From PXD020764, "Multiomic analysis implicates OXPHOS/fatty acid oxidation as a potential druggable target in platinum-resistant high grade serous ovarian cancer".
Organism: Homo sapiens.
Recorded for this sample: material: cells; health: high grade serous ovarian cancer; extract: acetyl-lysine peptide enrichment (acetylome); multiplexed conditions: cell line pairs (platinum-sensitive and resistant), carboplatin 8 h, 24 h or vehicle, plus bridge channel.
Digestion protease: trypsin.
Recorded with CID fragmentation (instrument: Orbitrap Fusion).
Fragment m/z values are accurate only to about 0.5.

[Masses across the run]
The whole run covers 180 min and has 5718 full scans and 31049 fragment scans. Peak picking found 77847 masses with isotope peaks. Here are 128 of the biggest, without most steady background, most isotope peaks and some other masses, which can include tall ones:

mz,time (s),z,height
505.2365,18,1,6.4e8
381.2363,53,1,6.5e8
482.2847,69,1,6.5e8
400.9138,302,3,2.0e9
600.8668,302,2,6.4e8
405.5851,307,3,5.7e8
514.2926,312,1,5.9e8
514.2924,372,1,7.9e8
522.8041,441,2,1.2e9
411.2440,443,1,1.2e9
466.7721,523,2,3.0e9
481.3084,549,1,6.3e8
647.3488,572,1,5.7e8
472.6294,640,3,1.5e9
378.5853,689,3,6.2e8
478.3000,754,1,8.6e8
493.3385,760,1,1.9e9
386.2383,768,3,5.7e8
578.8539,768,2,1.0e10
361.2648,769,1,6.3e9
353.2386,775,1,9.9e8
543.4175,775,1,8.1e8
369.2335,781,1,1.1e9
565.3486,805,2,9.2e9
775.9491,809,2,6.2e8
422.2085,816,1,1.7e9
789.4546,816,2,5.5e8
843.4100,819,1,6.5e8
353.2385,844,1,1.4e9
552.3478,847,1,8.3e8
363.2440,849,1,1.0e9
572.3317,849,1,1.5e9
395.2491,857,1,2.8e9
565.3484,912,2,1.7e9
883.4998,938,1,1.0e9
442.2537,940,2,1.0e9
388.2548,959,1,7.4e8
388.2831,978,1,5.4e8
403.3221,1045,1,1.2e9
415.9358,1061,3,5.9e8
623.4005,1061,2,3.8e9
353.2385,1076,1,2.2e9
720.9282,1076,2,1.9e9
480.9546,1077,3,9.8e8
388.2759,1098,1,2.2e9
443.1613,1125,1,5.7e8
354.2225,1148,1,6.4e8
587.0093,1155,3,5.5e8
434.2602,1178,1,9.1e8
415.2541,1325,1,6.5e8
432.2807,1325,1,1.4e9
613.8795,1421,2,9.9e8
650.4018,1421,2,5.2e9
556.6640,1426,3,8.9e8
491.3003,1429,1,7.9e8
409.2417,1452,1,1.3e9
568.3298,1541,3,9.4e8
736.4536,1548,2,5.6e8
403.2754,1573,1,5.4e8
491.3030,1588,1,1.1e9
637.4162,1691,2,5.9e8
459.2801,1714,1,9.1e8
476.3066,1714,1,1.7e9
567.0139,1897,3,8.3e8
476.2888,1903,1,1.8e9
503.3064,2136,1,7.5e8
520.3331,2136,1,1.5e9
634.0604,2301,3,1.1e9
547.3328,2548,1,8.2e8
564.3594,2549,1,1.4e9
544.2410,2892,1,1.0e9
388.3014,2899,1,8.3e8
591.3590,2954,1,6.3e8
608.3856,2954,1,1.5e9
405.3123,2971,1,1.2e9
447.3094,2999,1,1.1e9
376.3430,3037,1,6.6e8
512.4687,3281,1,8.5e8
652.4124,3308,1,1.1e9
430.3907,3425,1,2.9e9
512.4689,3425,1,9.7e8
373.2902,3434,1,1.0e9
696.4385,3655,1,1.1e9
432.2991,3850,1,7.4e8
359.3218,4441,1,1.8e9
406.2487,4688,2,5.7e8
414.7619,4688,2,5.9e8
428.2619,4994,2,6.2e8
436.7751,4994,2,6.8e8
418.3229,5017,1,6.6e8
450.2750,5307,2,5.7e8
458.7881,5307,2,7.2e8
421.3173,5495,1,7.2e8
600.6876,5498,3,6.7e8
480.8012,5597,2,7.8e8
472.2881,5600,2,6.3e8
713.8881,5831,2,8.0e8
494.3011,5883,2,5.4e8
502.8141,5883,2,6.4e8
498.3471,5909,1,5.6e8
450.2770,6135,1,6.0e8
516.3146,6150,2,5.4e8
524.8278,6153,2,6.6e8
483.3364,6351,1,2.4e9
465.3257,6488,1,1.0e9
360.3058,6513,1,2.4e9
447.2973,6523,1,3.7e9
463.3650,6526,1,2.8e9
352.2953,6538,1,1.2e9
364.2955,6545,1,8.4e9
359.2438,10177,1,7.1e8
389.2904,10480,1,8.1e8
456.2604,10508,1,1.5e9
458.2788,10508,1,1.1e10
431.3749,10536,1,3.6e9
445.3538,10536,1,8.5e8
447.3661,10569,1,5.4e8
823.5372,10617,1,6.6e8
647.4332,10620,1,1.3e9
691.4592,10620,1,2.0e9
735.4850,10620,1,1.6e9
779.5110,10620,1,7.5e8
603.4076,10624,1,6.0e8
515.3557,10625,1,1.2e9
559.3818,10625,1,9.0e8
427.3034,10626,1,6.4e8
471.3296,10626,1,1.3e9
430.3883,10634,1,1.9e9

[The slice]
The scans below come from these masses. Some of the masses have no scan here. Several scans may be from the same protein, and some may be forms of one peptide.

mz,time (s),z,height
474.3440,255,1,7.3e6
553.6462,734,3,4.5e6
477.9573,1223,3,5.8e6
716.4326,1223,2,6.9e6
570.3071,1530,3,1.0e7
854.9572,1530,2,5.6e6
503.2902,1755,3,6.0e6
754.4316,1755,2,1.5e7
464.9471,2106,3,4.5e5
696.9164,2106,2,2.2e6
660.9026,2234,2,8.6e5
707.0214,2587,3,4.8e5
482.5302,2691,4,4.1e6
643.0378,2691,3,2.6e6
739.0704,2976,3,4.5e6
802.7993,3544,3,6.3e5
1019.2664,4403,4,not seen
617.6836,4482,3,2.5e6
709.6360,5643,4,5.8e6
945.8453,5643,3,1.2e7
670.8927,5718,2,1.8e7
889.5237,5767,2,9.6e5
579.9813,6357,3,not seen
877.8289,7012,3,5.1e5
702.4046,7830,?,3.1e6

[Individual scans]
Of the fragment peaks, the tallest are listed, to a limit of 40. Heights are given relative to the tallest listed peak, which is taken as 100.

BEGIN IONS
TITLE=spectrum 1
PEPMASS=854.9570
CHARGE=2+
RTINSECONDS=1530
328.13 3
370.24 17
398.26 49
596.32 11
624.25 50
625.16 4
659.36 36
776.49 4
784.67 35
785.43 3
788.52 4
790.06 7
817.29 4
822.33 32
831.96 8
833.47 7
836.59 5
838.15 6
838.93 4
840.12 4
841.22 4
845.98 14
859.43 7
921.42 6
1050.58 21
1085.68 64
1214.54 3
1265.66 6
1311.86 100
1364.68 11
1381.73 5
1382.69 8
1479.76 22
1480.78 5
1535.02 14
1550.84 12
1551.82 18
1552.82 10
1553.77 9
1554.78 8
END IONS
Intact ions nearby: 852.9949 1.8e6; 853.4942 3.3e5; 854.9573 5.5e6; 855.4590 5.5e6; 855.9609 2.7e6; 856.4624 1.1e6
Suggested sequence: (tmt)-PAPEPEAEGSAVK(ac)R 0.99
From: Myocyte-specific enhancer factor 2D (MEF2D, Q14814)
Ions assigned:
mz,ion
659.36,y6
788.52,y7
859.43,y8
1085.68,y10
1214.54,y11
1311.86,y12
1382.69,y13
398.26,b2
624.25,b4
921.42,b7
1050.58,b8
1265.66,b11
1364.68,b12
328.13,y2-NH3
833.47,b6-NH3
370.24,a2
596.32,a4
845.98,prec-H2O 2+
625.16,b4 iso1

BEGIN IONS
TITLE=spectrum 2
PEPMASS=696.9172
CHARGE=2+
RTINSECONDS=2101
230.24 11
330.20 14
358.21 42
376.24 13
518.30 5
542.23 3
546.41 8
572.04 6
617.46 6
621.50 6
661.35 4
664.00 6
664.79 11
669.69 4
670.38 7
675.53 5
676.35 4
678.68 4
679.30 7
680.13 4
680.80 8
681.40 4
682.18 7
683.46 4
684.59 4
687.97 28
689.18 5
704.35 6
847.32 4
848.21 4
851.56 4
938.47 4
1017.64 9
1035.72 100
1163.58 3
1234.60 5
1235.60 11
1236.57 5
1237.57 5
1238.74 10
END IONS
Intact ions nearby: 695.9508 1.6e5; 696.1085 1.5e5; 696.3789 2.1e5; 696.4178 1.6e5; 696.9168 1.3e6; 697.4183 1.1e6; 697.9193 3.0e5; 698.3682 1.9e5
Suggested sequence: (tmt)-QPSFSAK(ac)K(tmt) 0.99
From: Securin (PTTG1, O95997) (or a close relative)
Ions assigned:
mz,ion
376.24,y1
546.41,y2
617.46,y3
704.35,y4
851.56,y5
938.47,y6
1035.72,y7
518.30,y7 2+
358.21,b1
542.23,b3
847.32,b6
1017.64,b7
330.20,a1
661.35,a4
687.97,prec-H2O 2+

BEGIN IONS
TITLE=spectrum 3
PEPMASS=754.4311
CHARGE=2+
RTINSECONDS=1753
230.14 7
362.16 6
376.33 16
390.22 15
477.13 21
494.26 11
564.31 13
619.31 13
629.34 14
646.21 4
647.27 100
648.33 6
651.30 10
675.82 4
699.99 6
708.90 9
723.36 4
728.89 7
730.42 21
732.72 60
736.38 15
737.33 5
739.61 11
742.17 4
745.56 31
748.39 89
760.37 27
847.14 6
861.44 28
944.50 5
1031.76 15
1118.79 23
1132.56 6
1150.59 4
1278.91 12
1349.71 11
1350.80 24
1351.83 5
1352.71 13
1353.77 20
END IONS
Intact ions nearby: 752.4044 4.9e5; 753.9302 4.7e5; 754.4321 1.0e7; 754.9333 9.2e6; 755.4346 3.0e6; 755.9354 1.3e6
Suggested sequence: (tmt)-C(cam)SK(ac)LPSSTK(tmt) 0.99
From: E3 ubiquitin-protein ligase Jade-2 (JADE2, Q9NQC1)
Ions assigned:
mz,ion
376.33,y1
564.31,y3
651.30,y4
748.39,y5
861.44,y6
1031.76,y7
1118.79,y8
390.22,b1
477.13,b2
647.27,b3
760.37,b4
944.50,b6
1132.56,b8
730.42,y5-H2O
629.34,b3-H2O
742.17,b4-H2O
362.16,a1
619.31,a3
745.56,prec-H2O 2+
648.33,b3 iso1

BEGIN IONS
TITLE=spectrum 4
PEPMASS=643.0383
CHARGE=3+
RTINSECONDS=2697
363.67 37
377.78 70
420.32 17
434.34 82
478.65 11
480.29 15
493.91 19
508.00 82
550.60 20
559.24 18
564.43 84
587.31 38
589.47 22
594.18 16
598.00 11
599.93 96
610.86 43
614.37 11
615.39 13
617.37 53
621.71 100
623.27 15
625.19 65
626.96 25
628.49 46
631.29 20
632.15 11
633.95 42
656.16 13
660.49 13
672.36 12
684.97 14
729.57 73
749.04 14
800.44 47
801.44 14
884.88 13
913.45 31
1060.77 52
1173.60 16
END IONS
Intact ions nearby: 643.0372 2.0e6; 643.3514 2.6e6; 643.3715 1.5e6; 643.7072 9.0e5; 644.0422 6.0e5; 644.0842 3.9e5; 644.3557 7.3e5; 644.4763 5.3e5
Suggested sequence: (tmt)-LHHHLFLAGLQQQR 0.99
From: Histone deacetylase 7 (HDAC7, Q8WUI4)
Ions assigned:
mz,ion
559.24,y4
672.36,y5
729.57,y6
800.44,y7
913.45,y8
1060.77,y9
1173.60,y10
587.31,y10 2+
656.16,y11 2+
480.29,b2
617.37,b3
377.78,b4 2+
434.34,b5 2+
508.00,b6 2+
564.43,b7 2+
599.93,b8 2+
628.49,b9 2+
684.97,b10 2+
749.04,b11 2+
589.47,a3
801.44,y7 iso1

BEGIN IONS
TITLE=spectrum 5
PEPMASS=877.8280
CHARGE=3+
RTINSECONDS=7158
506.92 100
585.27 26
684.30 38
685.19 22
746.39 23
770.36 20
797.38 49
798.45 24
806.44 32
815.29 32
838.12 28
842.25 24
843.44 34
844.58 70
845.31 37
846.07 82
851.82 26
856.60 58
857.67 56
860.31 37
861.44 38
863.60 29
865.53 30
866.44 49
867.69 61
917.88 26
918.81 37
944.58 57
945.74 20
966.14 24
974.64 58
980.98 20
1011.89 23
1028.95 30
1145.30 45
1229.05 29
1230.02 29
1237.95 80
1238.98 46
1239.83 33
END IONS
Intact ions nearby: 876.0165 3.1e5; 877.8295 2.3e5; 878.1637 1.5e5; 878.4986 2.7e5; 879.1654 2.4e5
Suggested sequence: no peptide assigned

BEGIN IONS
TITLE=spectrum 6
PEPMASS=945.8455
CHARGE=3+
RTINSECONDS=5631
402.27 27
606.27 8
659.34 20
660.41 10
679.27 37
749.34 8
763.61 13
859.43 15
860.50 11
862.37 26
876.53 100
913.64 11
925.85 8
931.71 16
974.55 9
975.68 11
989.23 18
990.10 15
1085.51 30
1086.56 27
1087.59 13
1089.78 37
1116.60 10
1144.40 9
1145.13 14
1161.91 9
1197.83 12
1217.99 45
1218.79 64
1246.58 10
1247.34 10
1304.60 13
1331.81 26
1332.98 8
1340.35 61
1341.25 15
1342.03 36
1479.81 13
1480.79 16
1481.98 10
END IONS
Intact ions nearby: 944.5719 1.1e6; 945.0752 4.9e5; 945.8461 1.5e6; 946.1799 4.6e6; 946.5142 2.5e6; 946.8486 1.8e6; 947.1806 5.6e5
Compared with scan 1, the neutral mass is about 1126.62 Da heavier. Recurring here: that scan's y6, y8 and y10.
Suggested sequence: (tmt)-GDFGPTLGLLRPAPEPEAEGSAVK(ac)R 0.90
From: Myocyte-specific enhancer factor 2D (MEF2D, Q14814)
Ions assigned:
mz,ion
659.34,y6
859.43,y8
1085.51,y10
1479.81,y14
931.71,y17 2+
1144.40,y22 2+
1217.99,y23 2+
402.27,b2
606.27,b4
974.55,b8
679.27,b11 2+
989.23,b17 2+
1246.58,b23 2+
660.41,y6 iso1

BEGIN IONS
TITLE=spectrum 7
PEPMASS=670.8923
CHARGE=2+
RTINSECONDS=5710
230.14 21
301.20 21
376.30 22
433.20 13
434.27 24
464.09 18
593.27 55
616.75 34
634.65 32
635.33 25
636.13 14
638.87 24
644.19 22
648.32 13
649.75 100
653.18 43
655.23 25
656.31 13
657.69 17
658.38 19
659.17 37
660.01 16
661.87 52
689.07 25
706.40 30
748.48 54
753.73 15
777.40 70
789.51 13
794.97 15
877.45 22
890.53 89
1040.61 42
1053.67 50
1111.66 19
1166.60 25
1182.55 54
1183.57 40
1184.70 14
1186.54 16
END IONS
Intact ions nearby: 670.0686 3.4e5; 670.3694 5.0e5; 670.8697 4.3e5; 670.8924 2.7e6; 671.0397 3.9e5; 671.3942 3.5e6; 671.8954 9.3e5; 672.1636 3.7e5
Suggested sequence: (tmt)-AYELALYLR 0.99
From: Isoform IIb of Profilin-2 (PFN2, P35080-2)
Ions assigned:
mz,ion
635.33,y5
748.48,y6
877.45,y7
1040.61,y8
301.20,b1
593.27,b3
706.40,b4
777.40,b5
890.53,b6
1053.67,b7
1166.60,b8
433.20,y3-H2O
434.27,y3-NH3
661.87,prec-H2O 2+
636.13,y5 iso1

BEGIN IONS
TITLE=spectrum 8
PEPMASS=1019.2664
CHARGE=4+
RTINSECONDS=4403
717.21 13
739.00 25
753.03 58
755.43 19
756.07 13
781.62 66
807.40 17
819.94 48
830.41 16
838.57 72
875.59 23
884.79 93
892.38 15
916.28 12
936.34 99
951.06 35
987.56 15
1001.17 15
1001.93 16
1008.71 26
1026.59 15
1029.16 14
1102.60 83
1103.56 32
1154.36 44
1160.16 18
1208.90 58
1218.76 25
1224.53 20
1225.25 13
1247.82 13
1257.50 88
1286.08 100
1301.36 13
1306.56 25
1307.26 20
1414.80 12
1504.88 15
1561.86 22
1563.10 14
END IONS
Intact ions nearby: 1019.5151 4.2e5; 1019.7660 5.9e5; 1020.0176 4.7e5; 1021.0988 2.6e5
Suggested sequence: (tmt)-NRPPLPAGTNSK(ac)GPPDFSSDEEREPTPVLGSGAAAAGR 0.90
From: Lamina-associated polypeptide 2, isoform alpha (TMPO, P42166)
Ions assigned:
mz,ion
717.21,y9
830.41,y10
1026.59,y12
1224.53,y14
755.43,y16 2+
819.94,y17 2+
1029.16,y21 2+
1102.60,y22 2+
1208.90,y24 2+
1257.50,y25 2+
838.57,y25 3+
1286.08,y26 2+
807.40,b5
1504.88,b12
753.03,b12 2+
1561.86,b13
781.62,b13 2+
936.34,b16 2+
1154.36,b20 2+
1218.76,b21 2+
951.06,b24 3+
1160.16,y23 2+ or y35 3+

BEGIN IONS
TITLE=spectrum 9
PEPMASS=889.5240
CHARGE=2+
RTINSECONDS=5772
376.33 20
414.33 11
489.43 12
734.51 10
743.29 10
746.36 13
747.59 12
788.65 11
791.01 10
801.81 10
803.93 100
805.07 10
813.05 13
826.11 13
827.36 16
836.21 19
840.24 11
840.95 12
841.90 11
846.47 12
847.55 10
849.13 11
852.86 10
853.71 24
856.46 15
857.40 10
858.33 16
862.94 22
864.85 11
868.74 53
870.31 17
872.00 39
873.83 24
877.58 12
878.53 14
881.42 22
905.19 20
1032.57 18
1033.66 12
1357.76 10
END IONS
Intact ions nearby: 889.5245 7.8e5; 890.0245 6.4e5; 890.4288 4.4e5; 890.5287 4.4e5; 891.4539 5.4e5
Suggested sequence: (tmt)-VNYQANIWALK(tmt) 0.55
From: S-methyl-5'-thioadenosine phosphorylase (MTAP, Q13126), if the peptide is right
Ions assigned:
mz,ion
376.33,y1
489.43,y2
746.36,y4
734.51,b4
1032.57,b7
1033.66,b7 iso1

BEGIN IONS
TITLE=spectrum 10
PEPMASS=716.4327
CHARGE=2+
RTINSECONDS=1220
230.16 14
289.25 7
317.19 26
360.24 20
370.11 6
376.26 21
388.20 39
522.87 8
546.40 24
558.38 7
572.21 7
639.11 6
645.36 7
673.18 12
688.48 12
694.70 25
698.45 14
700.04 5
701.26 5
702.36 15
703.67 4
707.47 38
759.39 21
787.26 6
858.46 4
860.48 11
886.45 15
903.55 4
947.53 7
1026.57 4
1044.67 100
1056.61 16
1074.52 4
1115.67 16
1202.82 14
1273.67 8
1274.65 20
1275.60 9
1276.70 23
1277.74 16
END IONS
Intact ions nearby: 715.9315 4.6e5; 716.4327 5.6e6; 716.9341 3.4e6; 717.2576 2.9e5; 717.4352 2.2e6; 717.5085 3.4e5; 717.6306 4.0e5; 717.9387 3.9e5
Suggested sequence: (tmt)-SAPSTGGVK(ac)K(tmt) 0.99
From: Histone H3.3 (H3-3A, P84243)
Ions assigned:
mz,ion
376.26,y1
546.40,y2
702.36,y4
759.39,y5
860.48,y6
947.53,y7
1044.67,y8
522.87,y8 2+
1115.67,y9
558.38,y9 2+
317.19,b1
388.20,b2
572.21,b4
787.26,b7
886.45,b8
1056.61,b9
1026.57,y8-H2O
370.11,b2-H2O
289.25,a1
360.24,a2
858.46,a8
707.47,prec-H2O 2+

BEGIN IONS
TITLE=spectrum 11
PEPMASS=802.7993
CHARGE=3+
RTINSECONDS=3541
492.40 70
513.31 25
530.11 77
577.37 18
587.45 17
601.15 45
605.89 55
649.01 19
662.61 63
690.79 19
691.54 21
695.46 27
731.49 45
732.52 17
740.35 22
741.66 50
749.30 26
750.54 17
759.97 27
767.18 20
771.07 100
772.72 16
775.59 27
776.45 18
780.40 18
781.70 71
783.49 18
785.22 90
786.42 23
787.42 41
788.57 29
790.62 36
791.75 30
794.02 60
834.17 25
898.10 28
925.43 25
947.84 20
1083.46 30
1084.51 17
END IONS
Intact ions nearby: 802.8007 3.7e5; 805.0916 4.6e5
Suggested sequence: (tmt)-K(tmt)PALDK(ac)GLGTGQGAVSGPPR 0.99
From: Menin (MEN1, O00255)
Ions assigned:
mz,ion
513.31,y5
740.35,y8
925.43,y10
1083.46,y12
587.45,b1
492.40,b5 2+
577.37,b6 2+
605.89,b7 2+
662.61,b8 2+
741.66,b10 2+
834.17,b12 2+
898.10,b14 2+
947.84,b15 2+
1084.51,y12 iso1

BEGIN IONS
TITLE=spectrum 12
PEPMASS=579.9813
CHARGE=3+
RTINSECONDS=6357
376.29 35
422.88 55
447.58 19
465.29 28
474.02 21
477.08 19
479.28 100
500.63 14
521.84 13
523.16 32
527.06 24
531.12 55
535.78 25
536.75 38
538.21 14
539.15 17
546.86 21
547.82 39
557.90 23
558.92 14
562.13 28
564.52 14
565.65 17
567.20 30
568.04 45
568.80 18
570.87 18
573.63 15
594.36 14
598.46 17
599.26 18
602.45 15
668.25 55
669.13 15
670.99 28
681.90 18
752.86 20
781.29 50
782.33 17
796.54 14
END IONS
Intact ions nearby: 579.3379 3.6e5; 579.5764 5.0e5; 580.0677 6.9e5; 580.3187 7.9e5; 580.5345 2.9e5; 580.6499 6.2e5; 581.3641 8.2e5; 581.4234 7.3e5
Suggested sequence: (tmt)-HTVYNIITNFMR 0.90
From: MMS19 nucleotide excision repair protein homolog (MMS19, Q96T76)
Ions assigned:
mz,ion
668.25,y5
781.29,y6
447.58,y7 2+
422.88,b5 2+
479.28,b6 2+
535.78,b7 2+
567.20,y4 or b3
669.13,y5 iso1

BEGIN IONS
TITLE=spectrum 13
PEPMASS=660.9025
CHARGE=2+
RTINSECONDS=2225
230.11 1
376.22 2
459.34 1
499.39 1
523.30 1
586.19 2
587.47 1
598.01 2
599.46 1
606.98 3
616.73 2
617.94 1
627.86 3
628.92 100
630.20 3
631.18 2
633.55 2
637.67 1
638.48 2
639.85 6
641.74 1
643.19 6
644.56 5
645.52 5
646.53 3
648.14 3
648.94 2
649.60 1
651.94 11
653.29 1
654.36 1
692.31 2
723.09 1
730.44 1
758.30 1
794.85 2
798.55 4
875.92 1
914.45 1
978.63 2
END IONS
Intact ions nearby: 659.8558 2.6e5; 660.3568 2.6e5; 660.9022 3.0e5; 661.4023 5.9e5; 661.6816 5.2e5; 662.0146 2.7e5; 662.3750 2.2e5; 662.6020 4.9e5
Suggested sequence: (tmt)-LGVK(ac)EM(ox)K(tmt) 0.70; or (tmt)-LLDLNM(ox)K(tmt) 0.15
Different peptides fit this precursor.
From: Charged multivesicular body protein 5 (CHMP5, Q9NZZ3), if the peptide is right
Ions assigned for the first candidate:
mz,ion
798.55,b5
651.94,prec-H2O 2+

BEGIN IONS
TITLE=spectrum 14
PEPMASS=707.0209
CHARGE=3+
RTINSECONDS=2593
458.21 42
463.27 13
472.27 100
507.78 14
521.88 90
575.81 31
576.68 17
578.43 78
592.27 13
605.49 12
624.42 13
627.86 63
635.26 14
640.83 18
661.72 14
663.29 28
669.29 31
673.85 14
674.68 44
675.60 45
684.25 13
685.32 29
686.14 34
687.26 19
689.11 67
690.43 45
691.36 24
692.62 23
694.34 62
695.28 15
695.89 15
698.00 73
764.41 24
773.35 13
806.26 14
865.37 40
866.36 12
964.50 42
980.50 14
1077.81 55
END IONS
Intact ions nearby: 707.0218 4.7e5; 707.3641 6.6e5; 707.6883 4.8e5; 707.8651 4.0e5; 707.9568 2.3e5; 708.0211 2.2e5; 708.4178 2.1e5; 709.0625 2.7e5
Suggested sequence: (tmt)-EEGC(cam)THVIVTTAC(cam)GSLR 0.99
From: S-methyl-5'-thioadenosine phosphorylase (MTAP, Q13126)
Ions assigned:
mz,ion
592.27,y5
663.29,y6
764.41,y7
865.37,y8
964.50,y9
806.26,b5
521.88,b7 2+
578.43,b8 2+
627.86,b9 2+
472.27,b6 2+ or y13 3+
866.36,y8 iso1

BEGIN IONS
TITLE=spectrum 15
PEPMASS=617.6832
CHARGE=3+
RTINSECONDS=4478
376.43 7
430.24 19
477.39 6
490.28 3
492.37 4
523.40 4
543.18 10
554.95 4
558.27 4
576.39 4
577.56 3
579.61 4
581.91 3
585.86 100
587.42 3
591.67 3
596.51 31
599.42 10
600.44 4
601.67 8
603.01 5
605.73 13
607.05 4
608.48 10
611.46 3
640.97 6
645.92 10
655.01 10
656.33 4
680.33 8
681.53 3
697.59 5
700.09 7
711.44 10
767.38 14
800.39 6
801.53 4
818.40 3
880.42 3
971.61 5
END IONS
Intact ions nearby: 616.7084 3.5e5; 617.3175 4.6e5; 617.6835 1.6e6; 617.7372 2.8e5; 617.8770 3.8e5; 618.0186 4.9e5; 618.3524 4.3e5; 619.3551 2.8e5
Suggested sequence: (tmt)-MEPITK(ac)ISHIPASR 0.99
From: E3 ubiquitin-protein ligase Jade-2 (JADE2, Q9NQC1)
Ions assigned:
mz,ion
430.24,y4
680.33,y6
767.38,y7
880.42,y8
576.39,y10 2+
490.28,b2
587.42,b3
971.61,b6
585.86,b8 2+
655.01,b9 2+
711.44,b10 2+
645.92,b9-H2O 2+
543.18,y5 or b7 2+

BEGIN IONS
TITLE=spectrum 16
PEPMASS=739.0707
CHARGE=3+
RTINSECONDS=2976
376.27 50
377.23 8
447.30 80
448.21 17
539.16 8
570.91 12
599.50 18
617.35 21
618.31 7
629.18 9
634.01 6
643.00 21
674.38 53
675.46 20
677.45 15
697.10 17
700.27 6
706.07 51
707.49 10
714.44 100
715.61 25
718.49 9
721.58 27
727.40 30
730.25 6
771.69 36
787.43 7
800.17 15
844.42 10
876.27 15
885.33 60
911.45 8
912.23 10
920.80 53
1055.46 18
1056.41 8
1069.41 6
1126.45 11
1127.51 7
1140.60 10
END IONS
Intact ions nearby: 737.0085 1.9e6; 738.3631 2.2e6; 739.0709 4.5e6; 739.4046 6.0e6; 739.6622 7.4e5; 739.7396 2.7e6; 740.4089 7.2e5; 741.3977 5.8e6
Suggested sequence: (tmt)-ENQIPEEAGSSGLGK(ac)AK(tmt) 0.99
From: PCNA-associated factor (PCLAF, Q15004)
Ions assigned:
mz,ion
376.27,y1
447.30,y2
617.35,y3
674.38,y4
787.43,y5
844.42,y6
539.16,y14 3+
714.44,b4
1069.41,b7
1140.60,b8
570.91,b8 2+
599.50,b9 2+
643.00,b10 2+
771.69,b13 2+
800.17,b14 2+
885.33,b15 2+
920.80,b16 2+
634.01,b10-H2O 2+
677.45,b11-H2O 2+
706.07,b12-H2O 2+
911.45,b16-H2O 2+
377.23,y1 iso1
448.21,y2 iso1
618.31,y3 iso1
675.46,y4 iso1
715.61,b4 iso1

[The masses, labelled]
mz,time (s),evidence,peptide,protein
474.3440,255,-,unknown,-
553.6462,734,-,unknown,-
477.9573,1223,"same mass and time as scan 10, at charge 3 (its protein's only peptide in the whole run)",(tmt)-SAPSTGGVK(ac)K(tmt),H3-3A (rests on one peptide)
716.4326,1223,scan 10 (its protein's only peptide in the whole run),(tmt)-SAPSTGGVK(ac)K(tmt),H3-3A (rests on one peptide)
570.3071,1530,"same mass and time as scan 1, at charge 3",(tmt)-PAPEPEAEGSAVK(ac)R,MEF2D
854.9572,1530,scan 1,(tmt)-PAPEPEAEGSAVK(ac)R,MEF2D
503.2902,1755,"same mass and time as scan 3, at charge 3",(tmt)-C(cam)SK(ac)LPSSTK(tmt),JADE2
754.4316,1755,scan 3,(tmt)-C(cam)SK(ac)LPSSTK(tmt),JADE2
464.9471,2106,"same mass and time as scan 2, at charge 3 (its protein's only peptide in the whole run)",(tmt)-QPSFSAK(ac)K(tmt),PTTG1 (or a close relative) (rests on one peptide)
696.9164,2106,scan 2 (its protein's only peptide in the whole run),(tmt)-QPSFSAK(ac)K(tmt),PTTG1 (or a close relative) (rests on one peptide)
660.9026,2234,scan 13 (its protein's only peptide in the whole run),(tmt)-LGVK(ac)EM(ox)K(tmt) (uncertain),"CHMP5, if the peptide is right (rests on one peptide)"
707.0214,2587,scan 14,(tmt)-EEGC(cam)THVIVTTAC(cam)GSLR,MTAP
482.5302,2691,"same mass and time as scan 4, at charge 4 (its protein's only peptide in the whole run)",(tmt)-LHHHLFLAGLQQQR,HDAC7 (rests on one peptide)
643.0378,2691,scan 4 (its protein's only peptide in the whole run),(tmt)-LHHHLFLAGLQQQR,HDAC7 (rests on one peptide)
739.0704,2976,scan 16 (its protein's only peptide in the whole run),(tmt)-ENQIPEEAGSSGLGK(ac)AK(tmt),PCLAF (rests on one peptide)
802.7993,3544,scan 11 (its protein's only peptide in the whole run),(tmt)-K(tmt)PALDK(ac)GLGTGQGAVSGPPR,MEN1 (rests on one peptide)
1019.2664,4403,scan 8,(tmt)-NRPPLPAGTNSK(ac)GPPDFSSDEEREPTPVLGSGAAAAGR,TMPO
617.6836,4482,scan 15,(tmt)-MEPITK(ac)ISHIPASR,JADE2
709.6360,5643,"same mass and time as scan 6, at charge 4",(tmt)-GDFGPTLGLLRPAPEPEAEGSAVK(ac)R,MEF2D
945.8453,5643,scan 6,(tmt)-GDFGPTLGLLRPAPEPEAEGSAVK(ac)R,MEF2D
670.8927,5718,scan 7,(tmt)-AYELALYLR,PFN2
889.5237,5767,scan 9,(tmt)-VNYQANIWALK(tmt) (uncertain),"MTAP, if the peptide is right"
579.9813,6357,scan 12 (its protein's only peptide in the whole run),(tmt)-HTVYNIITNFMR,MMS19 (rests on one peptide)
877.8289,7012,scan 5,unknown,-
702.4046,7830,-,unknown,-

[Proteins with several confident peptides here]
- Scans 1 and 6: 2 peptides of Myocyte-specific enhancer factor 2D (MEF2D, Q14814). These scans cover residues 488-512 of its 521 residues.
- Scans 3 and 15: 2 peptides of E3 ubiquitin-protein ligase Jade-2 (JADE2, Q9NQC1). These scans cover residues 30-38 and 293-306 of its 790 residues.